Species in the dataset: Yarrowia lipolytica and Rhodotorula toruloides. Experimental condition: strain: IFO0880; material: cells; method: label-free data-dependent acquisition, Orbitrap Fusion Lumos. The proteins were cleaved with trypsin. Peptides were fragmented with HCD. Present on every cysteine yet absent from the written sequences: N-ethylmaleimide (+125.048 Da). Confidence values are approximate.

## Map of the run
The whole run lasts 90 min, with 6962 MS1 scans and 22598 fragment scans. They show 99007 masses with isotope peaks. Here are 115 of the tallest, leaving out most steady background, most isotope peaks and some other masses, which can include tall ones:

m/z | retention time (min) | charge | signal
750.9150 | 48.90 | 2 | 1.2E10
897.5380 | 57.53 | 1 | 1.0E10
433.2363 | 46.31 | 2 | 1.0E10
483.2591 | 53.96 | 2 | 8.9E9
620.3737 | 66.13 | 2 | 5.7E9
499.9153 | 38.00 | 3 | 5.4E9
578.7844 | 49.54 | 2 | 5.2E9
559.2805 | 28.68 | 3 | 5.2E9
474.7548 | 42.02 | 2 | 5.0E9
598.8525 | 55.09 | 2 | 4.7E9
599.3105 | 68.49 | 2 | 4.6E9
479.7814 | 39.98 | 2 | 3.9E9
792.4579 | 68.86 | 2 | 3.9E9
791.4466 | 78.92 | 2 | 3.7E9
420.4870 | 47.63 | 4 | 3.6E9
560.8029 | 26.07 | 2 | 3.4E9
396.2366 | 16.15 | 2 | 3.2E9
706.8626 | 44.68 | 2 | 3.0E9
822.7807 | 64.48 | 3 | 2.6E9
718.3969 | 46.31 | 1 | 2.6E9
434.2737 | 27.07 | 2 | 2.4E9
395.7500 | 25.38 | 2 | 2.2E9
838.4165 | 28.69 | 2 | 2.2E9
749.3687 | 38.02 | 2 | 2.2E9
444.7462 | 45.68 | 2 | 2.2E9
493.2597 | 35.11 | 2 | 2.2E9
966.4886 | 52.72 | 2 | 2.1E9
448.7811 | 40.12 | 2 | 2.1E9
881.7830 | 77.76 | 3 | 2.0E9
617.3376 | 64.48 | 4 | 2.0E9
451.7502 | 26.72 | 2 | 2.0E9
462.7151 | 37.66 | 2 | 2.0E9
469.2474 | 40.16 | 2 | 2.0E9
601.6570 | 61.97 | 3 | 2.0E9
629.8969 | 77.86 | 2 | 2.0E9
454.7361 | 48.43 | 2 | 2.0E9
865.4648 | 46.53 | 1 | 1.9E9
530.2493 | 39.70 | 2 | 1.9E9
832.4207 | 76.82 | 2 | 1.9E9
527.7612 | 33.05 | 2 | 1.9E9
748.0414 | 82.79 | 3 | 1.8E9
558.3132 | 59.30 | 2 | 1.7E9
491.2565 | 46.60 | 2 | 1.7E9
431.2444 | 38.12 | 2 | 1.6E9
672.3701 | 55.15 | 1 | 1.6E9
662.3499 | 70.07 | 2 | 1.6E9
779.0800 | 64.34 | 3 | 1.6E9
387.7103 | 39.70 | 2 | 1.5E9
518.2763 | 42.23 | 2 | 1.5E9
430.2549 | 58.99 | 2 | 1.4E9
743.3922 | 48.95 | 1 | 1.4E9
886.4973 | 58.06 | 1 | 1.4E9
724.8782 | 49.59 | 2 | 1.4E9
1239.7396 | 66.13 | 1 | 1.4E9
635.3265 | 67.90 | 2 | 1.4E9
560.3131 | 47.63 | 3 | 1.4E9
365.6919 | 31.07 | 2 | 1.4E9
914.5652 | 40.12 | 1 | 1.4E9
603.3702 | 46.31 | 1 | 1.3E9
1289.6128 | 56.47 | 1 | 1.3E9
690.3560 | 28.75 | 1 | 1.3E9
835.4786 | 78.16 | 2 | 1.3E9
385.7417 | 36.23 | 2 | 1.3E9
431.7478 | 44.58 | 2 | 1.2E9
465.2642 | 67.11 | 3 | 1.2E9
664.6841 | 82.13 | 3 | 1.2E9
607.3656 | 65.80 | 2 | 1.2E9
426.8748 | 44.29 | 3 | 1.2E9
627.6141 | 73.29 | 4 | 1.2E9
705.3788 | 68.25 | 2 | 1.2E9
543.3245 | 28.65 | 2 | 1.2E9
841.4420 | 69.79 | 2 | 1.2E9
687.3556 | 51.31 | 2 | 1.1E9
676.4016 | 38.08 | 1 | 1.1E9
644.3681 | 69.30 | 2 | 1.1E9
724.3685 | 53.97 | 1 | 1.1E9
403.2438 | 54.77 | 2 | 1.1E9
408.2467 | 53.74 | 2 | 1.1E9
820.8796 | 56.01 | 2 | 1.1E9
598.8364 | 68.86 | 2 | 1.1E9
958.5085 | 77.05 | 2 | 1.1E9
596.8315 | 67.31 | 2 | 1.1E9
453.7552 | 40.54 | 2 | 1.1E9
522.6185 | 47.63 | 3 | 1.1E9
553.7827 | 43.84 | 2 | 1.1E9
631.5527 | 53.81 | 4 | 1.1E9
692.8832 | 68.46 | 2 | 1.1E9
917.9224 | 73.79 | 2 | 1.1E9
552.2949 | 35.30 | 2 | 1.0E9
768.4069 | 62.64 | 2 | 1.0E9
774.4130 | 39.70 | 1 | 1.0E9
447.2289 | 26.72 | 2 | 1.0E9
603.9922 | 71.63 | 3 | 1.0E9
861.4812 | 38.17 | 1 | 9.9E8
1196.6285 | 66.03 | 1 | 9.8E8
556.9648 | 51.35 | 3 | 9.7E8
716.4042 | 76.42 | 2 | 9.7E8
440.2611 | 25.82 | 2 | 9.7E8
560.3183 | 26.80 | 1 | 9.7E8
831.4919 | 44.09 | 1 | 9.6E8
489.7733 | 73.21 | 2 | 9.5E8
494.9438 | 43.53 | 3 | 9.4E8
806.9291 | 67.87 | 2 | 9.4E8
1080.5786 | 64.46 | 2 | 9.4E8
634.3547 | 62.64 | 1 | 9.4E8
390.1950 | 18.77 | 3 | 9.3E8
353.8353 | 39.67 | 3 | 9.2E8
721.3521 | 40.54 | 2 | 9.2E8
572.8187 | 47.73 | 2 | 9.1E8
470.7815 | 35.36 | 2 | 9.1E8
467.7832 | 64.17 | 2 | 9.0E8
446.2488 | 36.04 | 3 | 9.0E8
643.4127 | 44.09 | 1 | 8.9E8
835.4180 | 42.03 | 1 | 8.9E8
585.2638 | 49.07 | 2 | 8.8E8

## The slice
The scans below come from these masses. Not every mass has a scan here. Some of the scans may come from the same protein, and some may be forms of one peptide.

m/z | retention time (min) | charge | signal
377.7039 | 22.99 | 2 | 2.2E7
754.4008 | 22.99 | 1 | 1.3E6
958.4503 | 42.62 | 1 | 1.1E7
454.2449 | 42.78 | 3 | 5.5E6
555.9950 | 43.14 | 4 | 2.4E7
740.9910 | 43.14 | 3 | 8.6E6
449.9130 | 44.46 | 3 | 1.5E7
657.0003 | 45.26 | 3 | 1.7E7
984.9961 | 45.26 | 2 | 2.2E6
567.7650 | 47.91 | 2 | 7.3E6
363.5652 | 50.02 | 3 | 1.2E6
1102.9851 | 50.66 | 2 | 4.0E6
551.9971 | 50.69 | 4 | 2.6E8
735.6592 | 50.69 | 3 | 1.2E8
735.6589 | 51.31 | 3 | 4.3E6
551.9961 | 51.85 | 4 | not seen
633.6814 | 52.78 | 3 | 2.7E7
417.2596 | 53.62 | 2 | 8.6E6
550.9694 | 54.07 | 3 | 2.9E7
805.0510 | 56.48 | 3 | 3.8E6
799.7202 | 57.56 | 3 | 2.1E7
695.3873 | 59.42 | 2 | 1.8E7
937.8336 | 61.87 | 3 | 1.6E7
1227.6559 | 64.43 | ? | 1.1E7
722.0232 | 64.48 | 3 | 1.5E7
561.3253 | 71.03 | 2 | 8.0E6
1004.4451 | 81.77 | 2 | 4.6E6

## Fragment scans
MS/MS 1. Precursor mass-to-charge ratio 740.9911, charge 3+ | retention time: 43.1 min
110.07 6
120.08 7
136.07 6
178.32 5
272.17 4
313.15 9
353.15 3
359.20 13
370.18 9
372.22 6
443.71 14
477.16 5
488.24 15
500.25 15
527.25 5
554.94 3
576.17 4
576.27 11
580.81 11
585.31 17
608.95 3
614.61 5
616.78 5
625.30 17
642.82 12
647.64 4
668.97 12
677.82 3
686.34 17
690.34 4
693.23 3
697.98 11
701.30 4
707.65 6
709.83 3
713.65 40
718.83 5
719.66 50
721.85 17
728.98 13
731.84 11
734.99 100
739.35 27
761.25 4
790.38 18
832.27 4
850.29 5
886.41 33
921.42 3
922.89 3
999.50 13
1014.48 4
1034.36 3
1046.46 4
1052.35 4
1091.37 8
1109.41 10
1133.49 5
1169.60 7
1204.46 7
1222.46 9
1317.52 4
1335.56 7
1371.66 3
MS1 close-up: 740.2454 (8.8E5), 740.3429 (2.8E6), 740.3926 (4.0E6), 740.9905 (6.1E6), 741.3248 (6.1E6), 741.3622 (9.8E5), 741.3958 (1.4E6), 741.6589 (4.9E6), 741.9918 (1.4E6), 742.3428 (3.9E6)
Proposed peptides:
1. ESYDM(ox)HASN(deam)GILFNHESPR (0.98)
Protein: GDP-mannose 4,6 dehydratase (AAT19DRAFT_10989, A0A2S9ZYL1)
Matched peaks: 110.07 Imm-H | 120.08 Imm-F | 136.07 Imm-Y | 272.17 y2 | 313.15 y5²⁺ | 359.20 y3 | 370.18 y6²⁺ | 443.71 y7²⁺ | 477.16 b4-H2O | 488.24 y4 | 500.25 y8²⁺ | 585.31 y10²⁺ | 614.61 y16³⁺ | 625.30 y5 | 642.82 y11²⁺ | 668.97 y17³⁺ | 677.82 y12-NH3²⁺ | 686.34 y12²⁺ | 697.98 y18³⁺ | 719.66 p-CH4SO³⁺ | 721.85 y13²⁺ | 734.99 p-H2O³⁺ | 739.35 y6 | 761.25 b6-H2O | 790.38 y14²⁺ | 850.29 b7 | 886.41 y7 | 921.42 y16²⁺ | 922.89 b16-H2O²⁺ | 999.50 y8 | 1034.36 b9-H2O | 1046.46 y18²⁺ | 1052.35 b9 | 1091.37 b10-H2O | 1169.60 y10 | 1204.46 b11-H2O | 1222.46 b11 | 1317.52 b12-H2O | 1335.56 b12 | 1371.66 y12

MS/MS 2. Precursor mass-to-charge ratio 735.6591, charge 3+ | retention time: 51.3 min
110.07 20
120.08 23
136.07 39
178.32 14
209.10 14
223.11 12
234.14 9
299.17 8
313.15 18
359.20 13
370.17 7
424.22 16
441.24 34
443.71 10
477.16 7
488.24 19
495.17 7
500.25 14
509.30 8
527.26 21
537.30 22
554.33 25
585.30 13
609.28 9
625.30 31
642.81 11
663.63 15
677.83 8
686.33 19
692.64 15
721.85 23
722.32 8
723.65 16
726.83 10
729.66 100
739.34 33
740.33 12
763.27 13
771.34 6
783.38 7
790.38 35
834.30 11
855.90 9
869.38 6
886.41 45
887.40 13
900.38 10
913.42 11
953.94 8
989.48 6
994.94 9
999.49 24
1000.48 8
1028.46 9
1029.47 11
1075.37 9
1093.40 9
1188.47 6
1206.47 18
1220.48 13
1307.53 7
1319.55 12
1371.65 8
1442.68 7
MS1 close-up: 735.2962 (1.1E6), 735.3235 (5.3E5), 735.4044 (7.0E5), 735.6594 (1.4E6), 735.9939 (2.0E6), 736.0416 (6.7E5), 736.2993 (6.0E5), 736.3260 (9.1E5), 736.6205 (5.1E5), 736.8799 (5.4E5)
Compared with scan 1, this peptide measures about 16.00 Da lighter. Recurring here: scan 1's y8, y8²⁺, y10²⁺, y11²⁺, y12, y12²⁺, y13²⁺ and y14²⁺. Shifted by that mass, divided by the ion's charge: scan 1's b7 to 834.30, b11 to 1206.47, b12 to 1319.55, y16²⁺ to 913.42, y16³⁺ to 609.28.
Proposed peptides:
1. ESYDMHASN(deam)GILFNHESPR (0.99)
Protein: GDP-mannose 4,6 dehydratase (AAT19DRAFT_10989, A0A2S9ZYL1)
Matched peaks: 110.07 Imm-H | 120.08 Imm-F | 136.07 Imm-Y | 209.10 HA internal | 313.15 y5²⁺ | 359.20 y3 | 443.71 y7²⁺ | 477.16 b4-H2O | 488.24 y4 | 495.17 b4 | 500.25 y8²⁺ | 585.30 y10²⁺ | 609.28 y16³⁺ | 625.30 y5 | 642.81 y11²⁺ | 663.63 y17³⁺ | 677.83 y12-NH3²⁺ | 686.33 y12²⁺ | 692.64 y18³⁺ | 721.85 y13²⁺ | 722.32 y6-NH3 | 729.66 p-H2O³⁺ | 739.34 y6 | 763.27 b6 | 790.38 y14²⁺ | 834.30 b7 | 855.90 y15²⁺ | 869.38 y7-NH3 | 886.41 y7 | 913.42 y16²⁺ | 994.94 y17²⁺ | 999.49 y8 | 1029.47 y18-H2O²⁺ | 1075.37 b10-H2O | 1188.47 b11-H2O | 1206.47 b11 | 1319.55 b12 | 1371.65 y12 | 1442.68 y13

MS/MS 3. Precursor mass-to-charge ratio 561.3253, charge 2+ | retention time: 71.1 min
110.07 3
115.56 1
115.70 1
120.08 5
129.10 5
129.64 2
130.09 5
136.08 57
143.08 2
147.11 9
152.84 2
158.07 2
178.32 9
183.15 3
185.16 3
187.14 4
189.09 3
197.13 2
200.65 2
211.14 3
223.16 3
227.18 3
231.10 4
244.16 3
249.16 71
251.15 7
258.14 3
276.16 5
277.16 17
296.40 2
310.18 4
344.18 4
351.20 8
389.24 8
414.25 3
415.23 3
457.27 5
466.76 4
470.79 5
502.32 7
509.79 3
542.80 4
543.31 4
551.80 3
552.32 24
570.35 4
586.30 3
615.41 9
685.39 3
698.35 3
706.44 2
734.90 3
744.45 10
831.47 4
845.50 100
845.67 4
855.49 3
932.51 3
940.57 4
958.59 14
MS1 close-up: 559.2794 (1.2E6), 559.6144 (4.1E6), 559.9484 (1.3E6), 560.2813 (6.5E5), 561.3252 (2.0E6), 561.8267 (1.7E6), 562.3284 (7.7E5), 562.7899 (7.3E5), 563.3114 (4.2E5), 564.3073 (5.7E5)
Proposed peptides:
1. YLTELLLEK (0.99)
Protein: GDP-mannose 4,6 dehydratase (AAT19DRAFT_10989, A0A2S9ZYL1)
Matched peaks: 129.10 y1-H2O | 130.09 y1-NH3 | 136.08 Imm-Y | 147.11 y1 | 227.18 LL internal | 231.10 TE internal | 249.16 a2 | 258.14 y2-H2O | 276.16 y2 | 277.16 b2 | 344.18 LTE internal | 389.24 y3 | 414.25 y7-H2O²⁺ | 457.27 LTEL internal | 470.79 y8-H2O²⁺ | 502.32 y4 | 552.32 p-H2O²⁺ | 615.41 y5 | 744.45 y6 | 845.50 y7 | 940.57 y8-H2O | 958.59 y8

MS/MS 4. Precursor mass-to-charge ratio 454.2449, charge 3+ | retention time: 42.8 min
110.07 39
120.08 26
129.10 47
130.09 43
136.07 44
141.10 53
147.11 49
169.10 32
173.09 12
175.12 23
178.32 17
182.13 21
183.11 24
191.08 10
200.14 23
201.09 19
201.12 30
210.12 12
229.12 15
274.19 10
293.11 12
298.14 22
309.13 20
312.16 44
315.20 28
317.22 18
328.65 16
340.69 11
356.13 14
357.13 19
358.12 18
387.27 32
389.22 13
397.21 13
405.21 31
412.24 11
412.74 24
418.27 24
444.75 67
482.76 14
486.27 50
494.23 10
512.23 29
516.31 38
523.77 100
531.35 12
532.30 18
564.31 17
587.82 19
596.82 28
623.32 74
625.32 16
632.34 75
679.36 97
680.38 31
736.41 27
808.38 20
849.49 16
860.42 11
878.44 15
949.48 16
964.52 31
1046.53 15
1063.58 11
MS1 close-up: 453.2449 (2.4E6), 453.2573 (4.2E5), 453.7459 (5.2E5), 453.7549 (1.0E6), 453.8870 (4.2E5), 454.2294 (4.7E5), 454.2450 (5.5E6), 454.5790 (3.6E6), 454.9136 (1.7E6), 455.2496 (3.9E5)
Proposed peptides:
1. PAEVDLLHGNPAK (0.99)
Protein: a variant or close relative of GDP-mannose 4,6 dehydratase (AAT19DRAFT_10989, A0A2S9ZYL1)
Matched peaks: 110.07 Imm-H | 129.10 y1-H2O | 130.09 y1-NH3 | 141.10 a2 | 147.11 y1 | 169.10 b2 | 173.09 AE-CO internal | 200.14 y2-H2O | 201.09 AE internal | 201.12 y2-NH3 | 229.12 EV internal | 298.14 b3 | 309.13 HGN internal | 312.16 y6²⁺ | 315.20 y3 | 397.21 b4 | 482.76 y9²⁺ | 486.27 y5 | 494.23 b5-H2O | 512.23 b5 | 523.77 b10²⁺ | 532.30 y10²⁺ | 587.82 y11-H2O²⁺ | 596.82 y11²⁺ | 623.32 y6 | 625.32 b6 | 632.34 y12²⁺ | 736.41 y7 | 849.49 y8 | 964.52 y9 | 1046.53 b10 | 1063.58 y10

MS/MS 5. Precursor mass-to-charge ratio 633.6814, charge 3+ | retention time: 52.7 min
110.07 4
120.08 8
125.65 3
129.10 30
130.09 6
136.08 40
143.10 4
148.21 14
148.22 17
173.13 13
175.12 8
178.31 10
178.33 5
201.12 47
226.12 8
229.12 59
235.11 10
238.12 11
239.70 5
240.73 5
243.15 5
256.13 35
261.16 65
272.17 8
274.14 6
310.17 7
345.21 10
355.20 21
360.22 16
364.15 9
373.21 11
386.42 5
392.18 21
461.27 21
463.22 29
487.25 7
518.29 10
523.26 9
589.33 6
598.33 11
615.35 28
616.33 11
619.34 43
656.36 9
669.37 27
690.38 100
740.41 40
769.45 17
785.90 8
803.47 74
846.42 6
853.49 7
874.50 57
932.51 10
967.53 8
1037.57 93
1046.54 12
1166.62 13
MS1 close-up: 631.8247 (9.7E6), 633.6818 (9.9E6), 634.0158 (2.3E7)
Proposed peptides:
1. SIKPTEIYNLAAQSHVK (0.99)
Protein: GDP-mannose 4,6 dehydratase (AAT19DRAFT_10989, A0A2S9ZYL1)
Matched peaks: 110.07 Imm-H | 129.10 y1-H2O | 130.09 y1-NH3 | 136.08 Imm-Y | 173.13 a2 | 201.12 b2 | 598.33 y5 | 656.36 b6 | 669.37 y6 | 740.41 y7 | 769.45 b7 | 785.90 y14²⁺ | 853.49 y8 | 932.51 b8 | 967.53 y9 | 1046.54 b9

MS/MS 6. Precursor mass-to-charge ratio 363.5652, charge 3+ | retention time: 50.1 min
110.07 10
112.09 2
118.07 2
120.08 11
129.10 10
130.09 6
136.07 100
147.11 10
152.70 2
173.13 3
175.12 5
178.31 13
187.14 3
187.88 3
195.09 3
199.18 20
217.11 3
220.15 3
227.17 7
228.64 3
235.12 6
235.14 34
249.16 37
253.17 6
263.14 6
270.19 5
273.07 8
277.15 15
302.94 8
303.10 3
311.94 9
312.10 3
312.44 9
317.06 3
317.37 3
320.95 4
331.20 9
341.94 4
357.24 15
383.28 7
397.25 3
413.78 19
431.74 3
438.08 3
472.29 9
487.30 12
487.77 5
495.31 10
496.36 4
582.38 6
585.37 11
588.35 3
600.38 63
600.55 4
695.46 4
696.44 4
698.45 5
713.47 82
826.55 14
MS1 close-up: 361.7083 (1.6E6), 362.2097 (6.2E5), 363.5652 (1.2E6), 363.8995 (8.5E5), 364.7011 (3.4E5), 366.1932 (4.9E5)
Proposed peptides:
1. VYLLLRPSK (0.99)
Protein: RNA polymerase Rpb8-domain containing protein (AAT19DRAFT_16679, A0A2T0A428)
Matched peaks: 112.09 Imm-R-NH3 | 129.10 y1-H2O | 130.09 y1-NH3 | 136.07 Imm-Y | 147.11 y1 | 199.18 LL-CO internal | 227.17 LL internal | 235.14 a2 | 249.16 YL-CO internal | 263.14 b2 | 270.19 LR internal | 277.15 YL internal | 331.20 y3 | 357.24 y6²⁺ | 383.28 LLR internal | 413.78 y7²⁺ | 487.30 y4 | 495.31 y8²⁺ | 496.36 LLLR internal | 600.38 y5 | 695.46 y6-H2O | 696.44 y6-NH3 | 713.47 y6 | 826.55 y7

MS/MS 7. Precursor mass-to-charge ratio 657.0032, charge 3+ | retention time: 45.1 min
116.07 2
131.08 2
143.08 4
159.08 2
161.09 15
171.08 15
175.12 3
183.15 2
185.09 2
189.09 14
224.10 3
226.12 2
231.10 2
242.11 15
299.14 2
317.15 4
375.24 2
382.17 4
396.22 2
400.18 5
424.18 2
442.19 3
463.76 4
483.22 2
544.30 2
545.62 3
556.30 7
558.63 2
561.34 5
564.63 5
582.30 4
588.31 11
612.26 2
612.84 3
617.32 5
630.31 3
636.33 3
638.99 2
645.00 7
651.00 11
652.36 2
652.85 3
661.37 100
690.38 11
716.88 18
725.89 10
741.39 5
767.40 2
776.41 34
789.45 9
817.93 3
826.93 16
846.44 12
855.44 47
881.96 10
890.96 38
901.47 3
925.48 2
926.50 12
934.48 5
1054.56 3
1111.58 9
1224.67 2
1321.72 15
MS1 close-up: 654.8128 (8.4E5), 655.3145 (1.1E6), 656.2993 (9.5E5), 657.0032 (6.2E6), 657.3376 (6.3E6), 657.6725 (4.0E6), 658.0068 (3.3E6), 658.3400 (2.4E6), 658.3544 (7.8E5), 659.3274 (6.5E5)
Proposed peptides:
1. TSAGTTEPLGQHVESVVTR (0.99)
Protein: BY PROTMAP: gi|647401527|emb|CDR47830.1| RHTO0S15e02520g1_1 [Rhodosporidium toruloides] (FGENESH: predicted gene_7.430, A0A0K3CEP0)
Matched peaks: 131.08 SA-CO internal | 159.08 SA internal | 161.09 a2 | 171.08 b2-H2O | 175.12 y1 | 189.09 b2 | 231.10 TE internal | 242.11 b3-H2O | 299.14 b4-H2O | 317.15 b4 | 375.24 y3 | 396.22 PLGQ internal | 400.18 b5-H2O | 463.76 y8²⁺ | 556.30 y10²⁺ | 561.34 y5 | 612.84 y11²⁺ | 651.00 p-H2O³⁺ | 652.36 y12-H2O²⁺ | 652.85 y12-NH3²⁺ | 661.37 y12²⁺ | 690.38 y6 | 716.88 y13-H2O²⁺ | 725.89 y13²⁺ | 767.40 y14-H2O²⁺ | 776.41 y14²⁺ | 789.45 y7 | 817.93 y15-H2O²⁺ | 826.93 y15²⁺ | 846.44 y16-H2O²⁺ | 855.44 y16²⁺ | 881.96 y17-H2O²⁺ | 890.96 y17²⁺ | 925.48 y18-H2O²⁺ | 926.50 y8 | 934.48 y18²⁺ | 1054.56 y9 | 1111.58 y10 | 1224.67 y11 | 1321.72 y12

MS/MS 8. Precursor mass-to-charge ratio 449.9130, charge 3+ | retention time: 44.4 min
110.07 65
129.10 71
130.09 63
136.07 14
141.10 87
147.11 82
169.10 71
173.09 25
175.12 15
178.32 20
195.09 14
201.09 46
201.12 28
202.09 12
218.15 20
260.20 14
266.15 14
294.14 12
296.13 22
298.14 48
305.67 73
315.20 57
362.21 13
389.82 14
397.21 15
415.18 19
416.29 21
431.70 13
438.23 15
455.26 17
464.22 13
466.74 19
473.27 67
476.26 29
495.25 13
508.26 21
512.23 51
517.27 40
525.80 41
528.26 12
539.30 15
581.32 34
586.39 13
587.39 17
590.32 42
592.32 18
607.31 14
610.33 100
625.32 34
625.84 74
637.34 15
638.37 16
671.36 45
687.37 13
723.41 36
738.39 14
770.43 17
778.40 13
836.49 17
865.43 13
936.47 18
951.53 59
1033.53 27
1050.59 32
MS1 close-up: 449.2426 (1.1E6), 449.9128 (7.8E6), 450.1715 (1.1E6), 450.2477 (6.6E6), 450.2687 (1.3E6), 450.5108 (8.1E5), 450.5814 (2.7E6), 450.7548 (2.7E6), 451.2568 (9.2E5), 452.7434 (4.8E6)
Proposed peptides:
1. PAEVDLLHGTPAK (0.99)
Protein: GDP-mannose 4,6 dehydratase (AAT19DRAFT_10989, A0A2S9ZYL1)
Matched peaks: 110.07 Imm-H | 129.10 y1-H2O | 130.09 y1-NH3 | 141.10 a2 | 147.11 y1 | 169.10 b2 | 173.09 AE-CO internal | 195.09 HG internal | 201.09 AE internal | 201.12 y2-NH3 | 218.15 y2 | 296.13 HGT internal | 298.14 b3 | 305.67 y6²⁺ | 315.20 y3 | 362.21 y7²⁺ | 397.21 b4 | 415.18 AEVD internal | 438.23 b8²⁺ | 455.26 y5-H2O | 466.74 b9²⁺ | 473.27 y5 | 476.26 y9²⁺ | 508.26 b10-H2O²⁺ | 512.23 b5 | 517.27 b10²⁺ | 525.80 y10²⁺ | 581.32 y11-H2O²⁺ | 590.32 y11²⁺ | 592.32 y6-H2O | 607.31 b6-H2O | 610.33 y6 | 625.32 b6 | 625.84 y12²⁺ | 723.41 y7 | 738.39 b7 | 836.49 y8 | 951.53 y9 | 1033.53 b10 | 1050.59 y10

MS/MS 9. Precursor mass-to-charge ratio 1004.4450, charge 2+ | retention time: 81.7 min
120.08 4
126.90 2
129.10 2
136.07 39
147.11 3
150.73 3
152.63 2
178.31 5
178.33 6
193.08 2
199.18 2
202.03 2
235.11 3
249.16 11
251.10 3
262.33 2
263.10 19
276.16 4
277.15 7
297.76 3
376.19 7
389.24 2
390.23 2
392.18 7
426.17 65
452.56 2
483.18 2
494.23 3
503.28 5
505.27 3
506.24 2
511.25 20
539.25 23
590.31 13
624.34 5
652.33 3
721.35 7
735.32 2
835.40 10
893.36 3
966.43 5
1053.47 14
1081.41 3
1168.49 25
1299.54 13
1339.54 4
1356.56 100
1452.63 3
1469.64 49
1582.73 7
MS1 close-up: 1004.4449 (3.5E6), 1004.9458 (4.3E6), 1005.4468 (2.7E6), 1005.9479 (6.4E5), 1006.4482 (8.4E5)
Proposed peptides:
1. FDYIIGMDSMNMSNIEK (0.99)
Protein: RHTO0S02e12222g1_1 (RHTO0S_02e12222g, A0A061AI31)
Matched peaks: 120.08 Imm-F | 129.10 y1-H2O | 136.07 Imm-Y | 147.11 y1 | 235.11 a2 | 249.16 YI-CO internal | 263.10 b2 | 276.16 y2 | 277.15 YI internal | 389.24 y3 | 392.18 DYI internal | 426.17 b3 | 503.28 y4 | 505.27 DYII internal | 511.25 a4 | 539.25 b4 | 590.31 y5 | 624.34 a5 | 652.33 b5 | 721.35 y6 | 735.32 y13²⁺ | 835.40 y7 | 966.43 y8 | 1053.47 y9 | 1168.49 y10 | 1299.54 y11 | 1339.54 y12-NH3 | 1356.56 y12 | 1452.63 y13-NH3 | 1469.64 y13 | 1582.73 y14

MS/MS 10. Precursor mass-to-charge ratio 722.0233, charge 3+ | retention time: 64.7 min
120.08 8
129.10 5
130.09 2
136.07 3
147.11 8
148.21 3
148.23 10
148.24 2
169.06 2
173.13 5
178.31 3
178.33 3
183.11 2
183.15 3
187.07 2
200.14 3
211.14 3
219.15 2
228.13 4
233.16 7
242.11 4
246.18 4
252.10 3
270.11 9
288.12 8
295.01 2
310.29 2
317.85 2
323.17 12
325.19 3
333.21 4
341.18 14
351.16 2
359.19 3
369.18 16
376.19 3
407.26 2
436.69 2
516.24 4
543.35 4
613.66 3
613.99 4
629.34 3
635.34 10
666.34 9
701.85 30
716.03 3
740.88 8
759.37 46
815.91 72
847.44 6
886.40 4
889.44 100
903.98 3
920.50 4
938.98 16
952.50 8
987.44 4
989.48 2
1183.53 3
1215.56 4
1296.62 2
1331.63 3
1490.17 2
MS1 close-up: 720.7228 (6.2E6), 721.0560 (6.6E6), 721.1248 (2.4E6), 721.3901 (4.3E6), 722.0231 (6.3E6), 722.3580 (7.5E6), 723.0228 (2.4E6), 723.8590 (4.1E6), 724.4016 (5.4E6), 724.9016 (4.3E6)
Proposed peptides:
1. EGTVFLDAGEEGMREPISVK (0.99)
Protein: BY PROTMAP: gi|647401991|emb|CDR48298.1| RHTO0S17e00672g1_1 [Rhodosporidium toruloides] (FGENESH: predicted gene_13.122, A0A0K3CT76)
Matched peaks: 120.08 Imm-F | 129.10 y1-H2O | 130.09 y1-NH3 | 147.11 y1 | 169.06 b2-H2O | 183.15 PI-CO internal | 187.07 b2 | 211.14 PI internal | 246.18 y2 | 270.11 b3-H2O | 288.12 b3 | 333.21 y3 | 369.18 b4-H2O | 376.19 FLD internal | 516.24 b5-H2O | 543.35 y5 | 666.34 y12²⁺ | 701.85 y13²⁺ | 716.03 p-H2O³⁺ | 759.37 y14²⁺ | 815.91 y15²⁺ | 889.44 y16²⁺ | 938.98 y17²⁺

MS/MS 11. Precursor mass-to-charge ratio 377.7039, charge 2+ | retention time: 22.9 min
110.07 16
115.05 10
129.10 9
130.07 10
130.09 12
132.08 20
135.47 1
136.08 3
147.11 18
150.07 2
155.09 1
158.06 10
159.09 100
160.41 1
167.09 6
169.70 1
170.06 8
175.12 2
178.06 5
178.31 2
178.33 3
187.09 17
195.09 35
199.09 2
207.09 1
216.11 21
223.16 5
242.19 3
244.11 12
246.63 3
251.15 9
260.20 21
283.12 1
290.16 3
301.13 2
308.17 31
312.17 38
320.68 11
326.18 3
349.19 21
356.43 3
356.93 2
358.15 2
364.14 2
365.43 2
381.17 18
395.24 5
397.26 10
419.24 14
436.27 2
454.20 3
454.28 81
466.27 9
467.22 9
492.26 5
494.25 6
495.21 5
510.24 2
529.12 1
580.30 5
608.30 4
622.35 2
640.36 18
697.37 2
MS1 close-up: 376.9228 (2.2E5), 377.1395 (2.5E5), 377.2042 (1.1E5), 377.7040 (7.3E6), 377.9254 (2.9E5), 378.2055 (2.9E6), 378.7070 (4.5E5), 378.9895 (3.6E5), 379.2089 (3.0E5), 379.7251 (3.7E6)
Proposed peptides:
1. GGWGHLK (0.90)
Protein: Nuclear cap-binding protein subunit 2 (RHTO0S_06e08658g, A0A061AWJ9)
Matched peaks: 110.07 Imm-H | 115.05 b2 | 129.10 y1-H2O | 130.09 y1-NH3 | 147.11 y1 | 159.09 Imm-W | 167.09 GH-CO internal | 195.09 GH internal | 216.11 GW-CO internal | 223.16 HL-CO internal | 242.19 y2-H2O | 244.11 GW internal | 251.15 HL internal | 260.20 y2 | 283.12 b3-H2O | 301.13 b3 | 308.17 GHL internal | 312.17 y5-NH3²⁺ | 320.68 y5²⁺ | 349.19 y6²⁺ | 358.15 b4 | 381.17 WGH internal | 397.26 y3 | 436.27 y4-H2O | 454.28 y4 | 467.22 a5 | 494.25 WGHL internal | 495.21 b5 | 580.30 a6 | 608.30 b6 | 640.36 y5 | 697.37 y6

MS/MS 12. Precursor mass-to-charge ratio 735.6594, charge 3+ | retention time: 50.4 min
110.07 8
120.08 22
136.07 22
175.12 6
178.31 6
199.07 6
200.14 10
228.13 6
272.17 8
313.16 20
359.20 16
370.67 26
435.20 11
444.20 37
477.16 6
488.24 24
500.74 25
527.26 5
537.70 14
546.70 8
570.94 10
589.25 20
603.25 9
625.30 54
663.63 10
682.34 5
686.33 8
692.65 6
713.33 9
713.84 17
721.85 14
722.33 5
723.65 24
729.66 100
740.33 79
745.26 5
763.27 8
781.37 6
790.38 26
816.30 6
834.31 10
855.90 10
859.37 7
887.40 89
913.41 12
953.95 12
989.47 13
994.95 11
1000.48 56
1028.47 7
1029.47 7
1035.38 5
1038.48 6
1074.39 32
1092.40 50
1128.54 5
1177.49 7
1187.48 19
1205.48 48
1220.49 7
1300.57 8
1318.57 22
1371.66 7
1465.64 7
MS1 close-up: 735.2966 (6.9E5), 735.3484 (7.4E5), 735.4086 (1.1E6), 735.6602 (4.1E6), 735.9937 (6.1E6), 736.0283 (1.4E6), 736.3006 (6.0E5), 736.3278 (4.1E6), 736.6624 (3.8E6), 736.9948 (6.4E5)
The same precursor as scan 2. A modification may sit on another residue here, which would move the fragments between the two sites. Shared peaks include scan 2's y12²⁺, y13²⁺, y14²⁺, y15²⁺, y16²⁺, y17²⁺, y17³⁺ and y18³⁺.
Proposed peptides:
1. ESYDMHASNGILFN(deam)HESPR (0.99)
Protein: GDP-mannose 4,6 dehydratase (AAT19DRAFT_10989, A0A2S9ZYL1)
Matched peaks: 110.07 Imm-H | 120.08 Imm-F | 136.07 Imm-Y | 175.12 y1 | 199.07 b2-H2O | 272.17 y2 | 313.16 y5²⁺ | 359.20 y3 | 370.67 y6²⁺ | 435.20 y7-H2O²⁺ | 444.20 y7²⁺ | 477.16 b4-H2O | 488.24 y4 | 500.74 y8²⁺ | 537.70 b10-H2O²⁺ | 546.70 b10²⁺ | 603.25 b11²⁺ | 625.30 y5 | 663.63 y17³⁺ | 686.33 y12²⁺ | 692.65 y18³⁺ | 721.85 y13²⁺ | 729.66 p-H2O³⁺ | 740.33 y6 | 745.26 b6-H2O | 763.27 b6 | 781.37 y14-H2O²⁺ | 790.38 y14²⁺ | 816.30 b7-H2O | 834.31 b7 | 855.90 y15²⁺ | 859.37 b15²⁺ | 887.40 y7 | 913.41 y16²⁺ | 994.95 y17²⁺ | 1000.48 y8 | 1035.38 b9 | 1074.39 b10-H2O | 1092.40 b10 | 1177.49 a11 | 1187.48 b11-H2O | 1205.48 b11 | 1300.57 b12-H2O | 1318.57 b12 | 1371.66 y12 | 1465.64 b13

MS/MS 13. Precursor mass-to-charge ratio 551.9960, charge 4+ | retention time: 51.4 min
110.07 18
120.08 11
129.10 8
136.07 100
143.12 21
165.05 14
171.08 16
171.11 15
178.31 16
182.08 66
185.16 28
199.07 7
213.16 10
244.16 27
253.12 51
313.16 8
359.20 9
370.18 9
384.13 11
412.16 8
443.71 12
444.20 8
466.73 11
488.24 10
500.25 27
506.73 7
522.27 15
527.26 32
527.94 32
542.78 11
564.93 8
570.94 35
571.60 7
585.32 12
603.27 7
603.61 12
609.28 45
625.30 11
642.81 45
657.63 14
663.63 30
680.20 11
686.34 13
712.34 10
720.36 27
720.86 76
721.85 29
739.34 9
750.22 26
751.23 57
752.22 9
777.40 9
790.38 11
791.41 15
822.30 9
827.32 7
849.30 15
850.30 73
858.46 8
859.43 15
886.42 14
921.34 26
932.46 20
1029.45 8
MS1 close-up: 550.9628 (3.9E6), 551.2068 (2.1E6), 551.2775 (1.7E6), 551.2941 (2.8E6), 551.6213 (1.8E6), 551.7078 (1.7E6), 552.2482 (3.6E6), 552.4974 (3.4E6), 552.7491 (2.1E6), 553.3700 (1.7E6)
The same neutral mass as scan 2, in a different charge state and at about the same time. Shared peaks include scan 2's y8²⁺, y10²⁺, y11²⁺, y12²⁺, y13²⁺, y14²⁺, y16³⁺ and y17³⁺.
Proposed peptides:
1. ESYDMHASN(deam)GILFNHESPR (0.98)
Protein: GDP-mannose 4,6 dehydratase (AAT19DRAFT_10989, A0A2S9ZYL1)
Matched peaks: 110.07 Imm-H | 120.08 Imm-F | 136.07 Imm-Y | 199.07 b2-H2O | 313.16 y5²⁺ | 359.20 y3 | 370.18 y6²⁺ | 384.13 DMH internal | 443.71 y7²⁺ | 488.24 y4 | 500.25 y8²⁺ | 527.26 y14³⁺ | 570.94 y15³⁺ | 585.32 y10²⁺ | 609.28 y16³⁺ | 625.30 y5 | 642.81 y11²⁺ | 663.63 y17³⁺ | 686.34 y12²⁺ | 721.85 y13²⁺ | 739.34 y6 | 790.38 y14²⁺ | 886.42 y7 | 921.34 b8 | 1029.45 y18-H2O²⁺

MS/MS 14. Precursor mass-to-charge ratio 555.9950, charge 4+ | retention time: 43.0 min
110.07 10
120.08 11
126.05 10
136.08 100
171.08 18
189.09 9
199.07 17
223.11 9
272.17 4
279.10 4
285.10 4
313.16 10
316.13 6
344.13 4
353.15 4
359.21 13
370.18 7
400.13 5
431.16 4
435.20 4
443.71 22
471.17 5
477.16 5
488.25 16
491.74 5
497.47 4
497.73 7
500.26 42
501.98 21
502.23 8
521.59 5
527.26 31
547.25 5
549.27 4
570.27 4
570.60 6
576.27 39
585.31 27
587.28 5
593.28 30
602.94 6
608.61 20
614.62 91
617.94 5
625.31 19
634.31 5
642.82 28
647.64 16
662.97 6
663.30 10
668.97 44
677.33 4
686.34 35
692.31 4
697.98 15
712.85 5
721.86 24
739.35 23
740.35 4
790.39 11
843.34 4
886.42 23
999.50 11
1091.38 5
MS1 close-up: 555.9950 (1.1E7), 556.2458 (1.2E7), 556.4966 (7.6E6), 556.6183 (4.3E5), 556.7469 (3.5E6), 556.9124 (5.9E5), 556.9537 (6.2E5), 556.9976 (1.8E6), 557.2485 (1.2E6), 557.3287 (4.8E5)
Same neutral mass as scan 1, in a different charge state and at about the same time. Shared peaks include scan 1's y10²⁺, y11²⁺, y12²⁺, y13²⁺, y14²⁺, y16³⁺, y17³⁺ and y18³⁺.
Proposed peptides:
1. ESYDM(ox)HASN(deam)GILFNHESPR (0.95)
2. ESYDMH(ox)ASN(deam)GILFNHESPR (0.05)
The peaks do not settle the modification site.
Protein: GDP-mannose 4,6 dehydratase (AAT19DRAFT_10989, A0A2S9ZYL1)
Matched peaks for the first candidate: 110.07 Imm-H | 120.08 Imm-F | 136.08 Imm-Y | 189.09 a2 | 199.07 b2-H2O | 272.17 y2 | 279.10 YD internal | 285.10 M(ox)H internal | 313.16 y5²⁺ | 359.21 y3 | 370.18 y6²⁺ | 400.13 DM(ox)H internal | 435.20 y7-NH3²⁺ | 443.71 y7²⁺ | 471.17 DM(ox)HA internal | 477.16 b4-H2O | 488.25 y4 | 491.74 y8-NH3²⁺ | 500.26 y8²⁺ | 501.98 y17⁴⁺ | 502.23 y17⁴⁺+i | 527.26 y14³⁺ | 576.27 y15³⁺ | 585.31 y10²⁺ | 614.62 y16³⁺ | 625.31 y5 | 634.31 y11-NH3²⁺ | 642.82 y11²⁺ | 668.97 y17³⁺ | 677.33 y12-H2O²⁺ | 686.34 y12²⁺ | 697.98 y18³⁺ | 712.85 y13-H2O²⁺ | 721.86 y13²⁺ | 739.35 y6 | 790.39 y14²⁺ | 886.42 y7 | 999.50 y8 | 1091.38 b10-H2O

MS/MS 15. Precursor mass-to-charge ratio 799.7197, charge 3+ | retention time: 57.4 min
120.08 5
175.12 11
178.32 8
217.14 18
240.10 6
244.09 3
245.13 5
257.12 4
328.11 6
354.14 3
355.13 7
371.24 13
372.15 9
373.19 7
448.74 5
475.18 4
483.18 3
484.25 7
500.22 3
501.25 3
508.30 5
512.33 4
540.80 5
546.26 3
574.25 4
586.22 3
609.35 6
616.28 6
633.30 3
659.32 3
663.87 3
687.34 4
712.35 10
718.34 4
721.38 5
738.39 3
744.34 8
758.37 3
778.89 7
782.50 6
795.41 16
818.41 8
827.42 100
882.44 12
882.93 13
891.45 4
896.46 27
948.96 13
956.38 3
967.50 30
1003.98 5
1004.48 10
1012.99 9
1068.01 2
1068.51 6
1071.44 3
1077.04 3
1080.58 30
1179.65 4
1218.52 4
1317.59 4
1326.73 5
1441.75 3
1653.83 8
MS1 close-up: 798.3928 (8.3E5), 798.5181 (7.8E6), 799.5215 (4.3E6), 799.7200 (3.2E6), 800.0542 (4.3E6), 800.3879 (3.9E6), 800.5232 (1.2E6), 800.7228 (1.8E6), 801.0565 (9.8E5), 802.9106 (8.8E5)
Proposed peptides:
1. MLQQDQPDDFVLATGETHPVR (0.99)
Protein: GDP-mannose 4,6 dehydratase (AAT19DRAFT_10989, A0A2S9ZYL1)
Matched peaks: 120.08 Imm-F | 175.12 y1 | 217.14 a2 | 244.09 QD internal | 245.13 b2 | 257.12 QQ internal | 328.11 PDD internal | 371.24 y3 | 372.15 QQD internal | 373.19 b3 | 448.74 y8²⁺ | 475.18 PDDF internal | 484.25 y9²⁺ | 500.22 QQDQ internal | 501.25 b4 | 508.30 y4 | 540.80 y10²⁺ | 574.25 PDDFV internal | 609.35 y5 | 616.28 b5 | 663.87 y12²⁺ | 718.34 y19³⁺ | 721.38 y13²⁺ | 738.39 y6 | 744.34 b6 | 778.89 y14²⁺ | 795.41 y7 | 818.41 y15-H2O²⁺ | 827.42 y15²⁺ | 882.44 y16-H2O²⁺ | 882.93 y16-NH3²⁺ | 891.45 y16²⁺ | 896.46 y8 | 948.96 y17²⁺ | 967.50 y9 | 1003.98 y18-H2O²⁺ | 1004.48 y18-NH3²⁺ | 1012.99 y18²⁺ | 1068.01 y19-H2O²⁺ | 1068.51 y19-NH3²⁺ | 1071.44 b9 | 1080.58 y10 | 1179.65 y11 | 1218.52 b10 | 1317.59 b11 | 1326.73 y12 | 1441.75 y13 | 1653.83 y15

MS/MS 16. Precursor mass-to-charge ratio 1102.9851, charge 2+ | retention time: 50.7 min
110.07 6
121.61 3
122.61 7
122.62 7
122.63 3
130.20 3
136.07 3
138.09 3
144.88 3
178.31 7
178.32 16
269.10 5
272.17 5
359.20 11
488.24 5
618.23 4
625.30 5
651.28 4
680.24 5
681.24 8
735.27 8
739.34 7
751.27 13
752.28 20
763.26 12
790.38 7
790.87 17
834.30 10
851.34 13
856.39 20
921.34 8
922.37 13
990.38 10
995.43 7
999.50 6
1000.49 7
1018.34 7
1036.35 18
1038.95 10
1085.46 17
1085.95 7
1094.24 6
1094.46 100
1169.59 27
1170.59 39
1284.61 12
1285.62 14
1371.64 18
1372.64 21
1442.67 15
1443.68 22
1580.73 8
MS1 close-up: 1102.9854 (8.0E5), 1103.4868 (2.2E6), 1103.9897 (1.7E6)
Same neutral mass as scan 2, in a different charge state. Shared peaks include that scan's y3, y4, y5, y6, y8, y12, y13 and y14²⁺.
Proposed peptides:
1. ESYDMHASN(deam)GILFNHESPR (0.99)
Protein: GDP-mannose 4,6 dehydratase (AAT19DRAFT_10989, A0A2S9ZYL1)
Matched peaks: 110.07 Imm-H | 136.07 Imm-Y | 272.17 y2 | 359.20 y3 | 488.24 y4 | 625.30 y5 | 735.27 a6 | 739.34 y6 | 763.26 b6 | 790.38 y14²⁺ | 834.30 b7 | 921.34 b8 | 999.50 y8 | 1000.49 y8+i | 1018.34 b9-H2O | 1036.35 b9 | 1094.46 p-NH3²⁺ | 1169.59 y10 | 1170.59 y10+i | 1284.61 y11 | 1285.62 y11+i | 1371.64 y12 | 1372.64 y12+i | 1442.67 y13 | 1443.68 y13+i

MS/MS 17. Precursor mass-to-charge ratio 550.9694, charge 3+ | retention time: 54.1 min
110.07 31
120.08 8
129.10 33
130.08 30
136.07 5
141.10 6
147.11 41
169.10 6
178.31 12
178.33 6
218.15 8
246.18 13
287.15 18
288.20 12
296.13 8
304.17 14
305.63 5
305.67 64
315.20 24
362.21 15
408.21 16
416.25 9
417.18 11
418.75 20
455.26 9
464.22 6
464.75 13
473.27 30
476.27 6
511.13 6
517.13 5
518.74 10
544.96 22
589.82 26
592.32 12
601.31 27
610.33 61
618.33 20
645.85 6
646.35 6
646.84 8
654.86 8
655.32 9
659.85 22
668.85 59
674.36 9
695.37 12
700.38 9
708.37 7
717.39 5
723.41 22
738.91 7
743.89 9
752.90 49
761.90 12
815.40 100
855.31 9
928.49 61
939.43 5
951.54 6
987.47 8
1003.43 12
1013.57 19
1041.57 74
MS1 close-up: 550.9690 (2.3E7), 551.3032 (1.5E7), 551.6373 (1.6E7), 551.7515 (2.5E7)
Relative to scan 8, the neutral mass is about 303.17 Da heavier. Recurring here: that scan's y2, y3, y5, y6, y6²⁺, y7, y7²⁺ and y9²⁺. Shifted by that mass: scan 8's b3 to 601.31 (b5 here), b4 to 700.38 (b6 here), b5 to 815.40 (b7 here), b6 to 928.49 (b8 here), b7 to 1041.57 (b9 here).
Proposed peptides:
1. FRPAEVDLLHGTPAK (0.99)
Protein: GDP-mannose 4,6 dehydratase (AAT19DRAFT_10989, A0A2S9ZYL1)
Matched peaks: 110.07 Imm-H | 120.08 Imm-F | 129.10 y1-H2O | 130.08 y1-NH3 | 141.10 PA-CO internal | 147.11 y1 | 169.10 PA internal | 218.15 y2 | 287.15 b2-NH3 | 296.13 HGT internal | 304.17 b2 | 305.67 y6²⁺ | 315.20 y3 | 362.21 y7²⁺ | 408.21 b7²⁺ | 416.25 y4 | 418.75 y8²⁺ | 455.26 y5-H2O | 464.75 b8²⁺ | 473.27 y5 | 476.27 y9²⁺ | 544.96 p-H2O³⁺ | 589.82 b10²⁺ | 592.32 y6-H2O | 601.31 b5 | 610.33 y6 | 618.33 b11²⁺ | 659.85 b12-H2O²⁺ | 668.85 b12²⁺ | 674.36 y13²⁺ | 700.38 b6 | 708.37 b13-H2O²⁺ | 717.39 b13²⁺ | 723.41 y7 | 743.89 b14-H2O²⁺ | 752.90 b14²⁺ | 815.40 b7 | 928.49 b8 | 1013.57 a9 | 1041.57 b9

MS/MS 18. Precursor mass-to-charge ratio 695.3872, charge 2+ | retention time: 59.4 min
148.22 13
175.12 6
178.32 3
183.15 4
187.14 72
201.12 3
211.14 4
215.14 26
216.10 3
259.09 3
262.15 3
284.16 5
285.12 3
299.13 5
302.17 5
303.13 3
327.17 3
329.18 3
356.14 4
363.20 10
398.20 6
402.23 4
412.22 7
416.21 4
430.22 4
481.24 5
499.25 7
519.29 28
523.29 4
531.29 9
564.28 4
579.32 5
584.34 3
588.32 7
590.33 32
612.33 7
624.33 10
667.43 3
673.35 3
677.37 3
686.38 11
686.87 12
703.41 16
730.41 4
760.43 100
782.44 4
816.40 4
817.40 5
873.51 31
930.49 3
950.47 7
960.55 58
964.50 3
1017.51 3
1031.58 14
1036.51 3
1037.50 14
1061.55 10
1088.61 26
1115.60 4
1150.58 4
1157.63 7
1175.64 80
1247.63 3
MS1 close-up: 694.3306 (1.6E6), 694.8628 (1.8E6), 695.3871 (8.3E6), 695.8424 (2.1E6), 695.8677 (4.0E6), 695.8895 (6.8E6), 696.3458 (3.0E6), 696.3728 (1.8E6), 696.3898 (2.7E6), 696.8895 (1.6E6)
Proposed peptides:
1. TLSGASLGLAGVTSR (0.99)
Protein: BY PROTMAP: gi|472581845|gb|EMS19560.1| WD repeat protein 44 [Rhodosporidium toruloides NP11] gi|647402584|emb|CDR48817.1| RHTO0S20e02036g1_1 [Rhodosporidium toruloides] (FGENESH: predicted gene_15.86, A0A0K3CMQ7)
Matched peaks: 175.12 y1 | 187.14 a2 | 201.12 LS internal | 215.14 b2 | 216.10 SGA internal | 262.15 y2 | 284.16 b3-H2O | 302.17 b3 | 303.13 SGAS internal | 329.18 LSGA internal | 363.20 y3 | 402.23 a5 | 412.22 b5-H2O | 430.22 b5 | 499.25 b6-H2O | 519.29 y5 | 579.32 y13-H2O²⁺ | 588.32 y13²⁺ | 590.33 y6 | 612.33 b7-H2O | 686.38 p-H2O²⁺ | 703.41 y7 | 760.43 y8 | 782.44 b9-H2O | 873.51 y9 | 960.55 y10 | 1031.58 y11 | 1088.61 y12 | 1157.63 y13-H2O | 1175.64 y13

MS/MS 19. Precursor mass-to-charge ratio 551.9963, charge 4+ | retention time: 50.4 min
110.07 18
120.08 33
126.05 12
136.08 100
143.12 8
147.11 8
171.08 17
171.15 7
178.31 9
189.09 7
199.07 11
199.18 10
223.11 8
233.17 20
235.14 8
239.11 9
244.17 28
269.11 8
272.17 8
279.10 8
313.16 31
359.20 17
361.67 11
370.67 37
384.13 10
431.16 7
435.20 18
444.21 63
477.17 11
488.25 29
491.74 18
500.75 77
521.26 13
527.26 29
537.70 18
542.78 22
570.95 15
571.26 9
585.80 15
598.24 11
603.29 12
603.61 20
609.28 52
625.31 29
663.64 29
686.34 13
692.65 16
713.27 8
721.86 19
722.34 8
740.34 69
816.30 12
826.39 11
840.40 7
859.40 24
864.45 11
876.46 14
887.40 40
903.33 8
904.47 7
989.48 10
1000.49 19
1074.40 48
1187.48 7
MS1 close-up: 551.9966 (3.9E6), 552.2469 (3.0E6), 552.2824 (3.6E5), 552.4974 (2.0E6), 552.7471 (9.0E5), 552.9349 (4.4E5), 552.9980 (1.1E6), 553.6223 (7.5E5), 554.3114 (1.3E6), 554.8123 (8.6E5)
The same neutral mass as scan 12, at another charge and at about the same time. Recurring here: that scan's y7, y7²⁺, y8, y8²⁺, y12²⁺, y13²⁺, y17³⁺ and y18³⁺.
Proposed peptides:
1. ESYDMHASNGILFN(deam)HESPR (0.99)
Protein: GDP-mannose 4,6 dehydratase (AAT19DRAFT_10989, A0A2S9ZYL1)
Matched peaks: 110.07 Imm-H | 120.08 Imm-F | 136.08 Imm-Y | 189.09 a2 | 199.07 b2-H2O | 269.11 MH internal | 272.17 y2 | 279.10 YD internal | 313.16 y5²⁺ | 359.20 y3 | 361.67 y6-H2O²⁺ | 370.67 y6²⁺ | 384.13 DMH internal | 435.20 y7-H2O²⁺ | 444.21 y7²⁺ | 477.17 b4-H2O | 488.25 y4 | 491.74 y8-H2O²⁺ | 500.75 y8²⁺ | 527.26 y14³⁺ | 537.70 b10-H2O²⁺ | 570.95 y15³⁺ | 585.80 y10²⁺ | 609.28 y16³⁺ | 625.31 y5 | 663.64 y17³⁺ | 686.34 y12²⁺ | 692.65 y18³⁺ | 721.86 y13²⁺ | 740.34 y6 | 816.30 b7-H2O | 887.40 y7 | 903.33 b8-H2O | 1000.49 y8 | 1074.40 b10-H2O | 1187.48 b11-H2O

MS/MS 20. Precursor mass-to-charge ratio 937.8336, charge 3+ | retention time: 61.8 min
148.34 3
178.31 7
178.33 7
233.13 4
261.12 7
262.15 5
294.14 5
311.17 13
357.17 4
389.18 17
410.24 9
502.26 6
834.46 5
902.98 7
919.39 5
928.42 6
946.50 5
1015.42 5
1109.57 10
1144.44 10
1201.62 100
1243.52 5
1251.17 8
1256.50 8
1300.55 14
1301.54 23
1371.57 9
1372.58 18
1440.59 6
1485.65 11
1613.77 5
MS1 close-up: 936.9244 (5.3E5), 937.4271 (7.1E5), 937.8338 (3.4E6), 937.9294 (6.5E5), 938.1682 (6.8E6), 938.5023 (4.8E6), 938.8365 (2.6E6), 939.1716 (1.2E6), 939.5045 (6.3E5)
Proposed peptides:
1. NPVVPSPASASPSGAAPASPARPAFAPLAR (0.60)
Protein: BY PROTMAP: gi|472581845|gb|EMS19560.1| WD repeat protein 44 [Rhodosporidium toruloides NP11] gi|647402584|emb|CDR48817.1| RHTO0S20e02036g1_1 [Rhodosporidium toruloides] (FGENESH: predicted gene_15.86, A0A0K3CMQ7), if the peptide is right
Matched peaks: 294.14 b3-NH3 | 311.17 b3 | 410.24 b4 | 902.98 y19²⁺ | 946.50 y20²⁺ | 1109.57 y24²⁺ | 1201.62 y26²⁺

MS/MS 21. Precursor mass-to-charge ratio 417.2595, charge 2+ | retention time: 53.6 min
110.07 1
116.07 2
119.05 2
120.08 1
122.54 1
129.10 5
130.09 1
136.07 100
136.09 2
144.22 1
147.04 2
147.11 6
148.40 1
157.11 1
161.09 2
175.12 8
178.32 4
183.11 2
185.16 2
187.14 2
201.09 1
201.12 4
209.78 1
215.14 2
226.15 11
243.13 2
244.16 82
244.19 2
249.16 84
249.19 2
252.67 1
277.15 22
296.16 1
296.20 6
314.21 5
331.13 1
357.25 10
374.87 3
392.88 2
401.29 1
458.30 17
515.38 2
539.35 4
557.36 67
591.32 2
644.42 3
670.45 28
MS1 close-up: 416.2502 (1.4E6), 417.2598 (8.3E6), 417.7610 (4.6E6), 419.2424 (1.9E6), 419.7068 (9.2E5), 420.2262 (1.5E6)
Proposed peptides:
1. YLVTLPK (0.99)
Protein: BY PROTMAP: gi|647401991|emb|CDR48298.1| RHTO0S17e00672g1_1 [Rhodosporidium toruloides] (FGENESH: predicted gene_13.122, A0A0K3CT76)
Matched peaks: 129.10 y1-H2O | 130.09 y1-NH3 | 136.07 Imm-Y | 147.11 y1 | 183.11 VT-H2O internal | 187.14 TL-CO internal | 201.12 VT internal | 215.14 TL internal | 226.15 y2-H2O | 244.16 y2 | 249.16 a2 | 277.15 b2 | 296.20 LVT-H2O internal | 314.21 LVT internal | 357.25 y3 | 458.30 y4 | 539.35 y5-H2O | 557.36 y5 | 670.45 y6

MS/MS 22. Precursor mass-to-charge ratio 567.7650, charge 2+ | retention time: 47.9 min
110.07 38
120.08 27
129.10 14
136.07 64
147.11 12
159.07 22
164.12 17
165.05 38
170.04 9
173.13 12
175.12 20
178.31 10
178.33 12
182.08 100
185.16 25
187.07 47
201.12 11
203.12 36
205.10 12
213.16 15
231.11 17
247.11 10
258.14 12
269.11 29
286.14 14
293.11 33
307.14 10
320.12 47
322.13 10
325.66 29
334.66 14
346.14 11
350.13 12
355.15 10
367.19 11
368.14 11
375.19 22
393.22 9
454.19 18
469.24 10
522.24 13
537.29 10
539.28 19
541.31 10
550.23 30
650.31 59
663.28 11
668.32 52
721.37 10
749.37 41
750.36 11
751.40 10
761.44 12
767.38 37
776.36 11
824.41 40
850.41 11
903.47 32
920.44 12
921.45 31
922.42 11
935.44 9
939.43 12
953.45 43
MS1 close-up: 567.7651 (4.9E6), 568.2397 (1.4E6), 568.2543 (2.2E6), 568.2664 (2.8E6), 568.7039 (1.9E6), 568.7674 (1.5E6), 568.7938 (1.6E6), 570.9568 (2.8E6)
Proposed peptides:
1. HMANLTVGEY (0.99)
Protein: RNA polymerase Rpb8-domain containing protein (AAT19DRAFT_16679, A0A2T0A428)
Matched peaks: 110.07 Imm-H | 136.07 Imm-Y | 159.07 GE-CO internal | 173.13 TV-CO internal | 182.08 y1 | 187.07 GE internal | 201.12 TV internal | 258.14 TVG internal | 269.11 b2 | 286.14 VGE internal | 293.11 y2-H2O | 322.13 b3-H2O | 325.66 b6-H2O²⁺ | 334.66 b6²⁺ | 350.13 y3-H2O | 368.14 y3 | 375.19 b7-H2O²⁺ | 454.19 b4 | 650.31 b6-H2O | 668.32 b6 | 749.37 b7-H2O | 750.36 b7-NH3 | 767.38 b7 | 824.41 b8 | 935.44 b9-H2O | 953.45 b9

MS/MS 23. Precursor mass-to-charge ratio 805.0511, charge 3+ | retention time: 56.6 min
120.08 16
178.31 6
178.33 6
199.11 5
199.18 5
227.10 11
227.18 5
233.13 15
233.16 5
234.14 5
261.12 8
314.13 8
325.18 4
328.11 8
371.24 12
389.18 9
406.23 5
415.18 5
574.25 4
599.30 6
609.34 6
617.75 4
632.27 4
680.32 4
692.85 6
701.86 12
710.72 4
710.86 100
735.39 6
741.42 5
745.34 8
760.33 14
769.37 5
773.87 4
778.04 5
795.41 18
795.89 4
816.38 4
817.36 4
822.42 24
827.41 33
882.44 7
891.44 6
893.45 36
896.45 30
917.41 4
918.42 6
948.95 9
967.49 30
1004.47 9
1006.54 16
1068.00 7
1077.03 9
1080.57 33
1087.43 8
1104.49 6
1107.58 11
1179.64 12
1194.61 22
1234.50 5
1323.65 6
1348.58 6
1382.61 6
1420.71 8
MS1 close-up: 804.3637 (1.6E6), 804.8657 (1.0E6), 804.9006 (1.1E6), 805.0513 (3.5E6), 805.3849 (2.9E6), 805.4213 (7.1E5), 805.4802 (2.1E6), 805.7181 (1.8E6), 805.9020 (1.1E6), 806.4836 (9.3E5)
Compared with scan 15, the neutral mass is about 15.99 Da heavier. Recurring here: that scan's y7, y8, y9, y10, y11, y15²⁺, y16²⁺ and y17²⁺. Moved by the same mass: that scan's b2 to 261.12, b3 to 389.18, b5 to 632.27, b6 to 760.33, b9 to 1087.43.
Proposed peptides:
1. M(ox)LQQDQPDDFVLATGETHPVR (0.99)
Protein: GDP-mannose 4,6 dehydratase (AAT19DRAFT_10989, A0A2S9ZYL1)
Matched peaks: 120.08 Imm-F | 233.13 a2 | 261.12 b2 | 325.18 b3-CH4SO | 328.11 PDD internal | 371.24 y3 | 389.18 b3 | 574.25 PDDFV internal | 609.34 y5 | 632.27 b5 | 760.33 b6 | 795.41 y7 | 827.41 y15²⁺ | 882.44 y16-H2O²⁺ | 891.44 y16²⁺ | 896.45 y8 | 948.95 y17²⁺ | 967.49 y9 | 1004.47 y18-NH3²⁺ | 1068.00 y19-H2O²⁺ | 1080.57 y10 | 1087.43 b9 | 1179.64 y11 | 1234.50 b10
Looks chimeric with: TSPESTLASSLETASK (2+), giving 234.14 y2 | 406.23 y4 | 415.18 b4 | 735.39 y7 | 822.42 y8 | 893.45 y9 | 1006.54 y10 | 1107.58 y11 | 1194.61 y12 | 1420.71 y14

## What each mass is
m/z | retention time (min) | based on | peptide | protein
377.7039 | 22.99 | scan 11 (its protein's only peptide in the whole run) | GGWGHLK | Nuclear cap-binding protein subunit 2 (A0A061AWJ9) (rests on one peptide)
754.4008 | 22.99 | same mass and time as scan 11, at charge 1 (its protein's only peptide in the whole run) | GGWGHLK | Nuclear cap-binding protein subunit 2 (A0A061AWJ9) (rests on one peptide)
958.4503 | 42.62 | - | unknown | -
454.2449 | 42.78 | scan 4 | PAEVDLLHGNPAK | a variant or close relative of GDP-mannose 4,6 dehydratase (A0A2S9ZYL1)
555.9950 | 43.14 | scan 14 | ESYDM(ox)HASN(deam)GILFNHESPR (site uncertain) | GDP-mannose 4,6 dehydratase (A0A2S9ZYL1)
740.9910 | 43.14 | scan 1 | ESYDM(ox)HASN(deam)GILFNHESPR | GDP-mannose 4,6 dehydratase (A0A2S9ZYL1)
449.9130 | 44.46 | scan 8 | PAEVDLLHGTPAK | GDP-mannose 4,6 dehydratase (A0A2S9ZYL1)
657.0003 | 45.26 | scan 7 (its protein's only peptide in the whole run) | TSAGTTEPLGQHVESVVTR | BY PROTMAP: gi|647401527|emb|CDR47830.1| RHTO0S15e02520g1_1 [Rhodosporidium toruloides] (A0A0K3CEP0) (rests on one peptide)
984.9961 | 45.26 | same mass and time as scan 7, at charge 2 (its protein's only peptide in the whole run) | TSAGTTEPLGQHVESVVTR | BY PROTMAP: gi|647401527|emb|CDR47830.1| RHTO0S15e02520g1_1 [Rhodosporidium toruloides] (A0A0K3CEP0) (rests on one peptide)
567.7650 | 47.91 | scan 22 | HMANLTVGEY | RNA polymerase Rpb8-domain containing protein (A0A2T0A428)
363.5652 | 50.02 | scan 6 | VYLLLRPSK | RNA polymerase Rpb8-domain containing protein (A0A2T0A428)
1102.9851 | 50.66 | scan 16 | ESYDMHASN(deam)GILFNHESPR | GDP-mannose 4,6 dehydratase (A0A2S9ZYL1)
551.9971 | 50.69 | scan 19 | ESYDMHASNGILFN(deam)HESPR | GDP-mannose 4,6 dehydratase (A0A2S9ZYL1)
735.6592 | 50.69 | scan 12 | ESYDMHASNGILFN(deam)HESPR | GDP-mannose 4,6 dehydratase (A0A2S9ZYL1)
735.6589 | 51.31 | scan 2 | ESYDMHASN(deam)GILFNHESPR | GDP-mannose 4,6 dehydratase (A0A2S9ZYL1)
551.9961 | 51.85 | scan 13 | ESYDMHASN(deam)GILFNHESPR | GDP-mannose 4,6 dehydratase (A0A2S9ZYL1)
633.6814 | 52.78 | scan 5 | SIKPTEIYNLAAQSHVK | GDP-mannose 4,6 dehydratase (A0A2S9ZYL1)
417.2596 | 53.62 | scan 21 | YLVTLPK | BY PROTMAP: gi|647401991|emb|CDR48298.1| RHTO0S17e00672g1_1 [Rhodosporidium toruloides] (A0A0K3CT76)
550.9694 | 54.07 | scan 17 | FRPAEVDLLHGTPAK | GDP-mannose 4,6 dehydratase (A0A2S9ZYL1)
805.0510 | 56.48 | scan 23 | M(ox)LQQDQPDDFVLATGETHPVR | GDP-mannose 4,6 dehydratase (A0A2S9ZYL1)
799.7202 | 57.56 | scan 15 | MLQQDQPDDFVLATGETHPVR | GDP-mannose 4,6 dehydratase (A0A2S9ZYL1)
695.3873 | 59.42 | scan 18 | TLSGASLGLAGVTSR | BY PROTMAP: gi|472581845|gb|EMS19560.1| WD repeat protein 44 [Rhodosporidium toruloides NP11] gi|647402584|emb|CDR48817.1| RHTO0S20e02036g1_1 [Rhodosporidium toruloides] (A0A0K3CMQ7)
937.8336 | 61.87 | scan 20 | NPVVPSPASASPSGAAPASPARPAFAPLAR (uncertain) | BY PROTMAP: gi|472581845|gb|EMS19560.1| WD repeat protein 44 [Rhodosporidium toruloides NP11] gi|647402584|emb|CDR48817.1| RHTO0S20e02036g1_1 [Rhodosporidium toruloides] (A0A0K3CMQ7), if the peptide is right
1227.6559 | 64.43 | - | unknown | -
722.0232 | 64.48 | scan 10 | EGTVFLDAGEEGMREPISVK | BY PROTMAP: gi|647401991|emb|CDR48298.1| RHTO0S17e00672g1_1 [Rhodosporidium toruloides] (A0A0K3CT76)
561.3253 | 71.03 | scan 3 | YLTELLLEK | GDP-mannose 4,6 dehydratase (A0A2S9ZYL1)
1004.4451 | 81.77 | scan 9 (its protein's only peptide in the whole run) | FDYIIGMDSMNMSNIEK | RHTO0S02e12222g1_1 (A0A061AI31) (rests on one peptide)

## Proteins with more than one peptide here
- Scans 1, 2, 3, 4, 5, 8, 12, 13, 14, 15, 16, 17, 19 and 23: 7 peptides of GDP-mannose 4,6 dehydratase (AAT19DRAFT_10989, A0A2S9ZYL1) or of its close relatives.
- Scans 6 and 22: 2 peptides of RNA polymerase Rpb8-domain containing protein (AAT19DRAFT_16679, A0A2T0A428). These scans cover residues 215-233 of its 234 residues.
- Scans 10 and 21: 2 peptides of BY PROTMAP: gi|647401991|emb|CDR48298.1| RHTO0S17e00672g1_1 [Rhodosporidium toruloides] (FGENESH: predicted gene_13.122, A0A0K3CT76). These scans cover residues 182-188 and 269-288 of its 378 residues.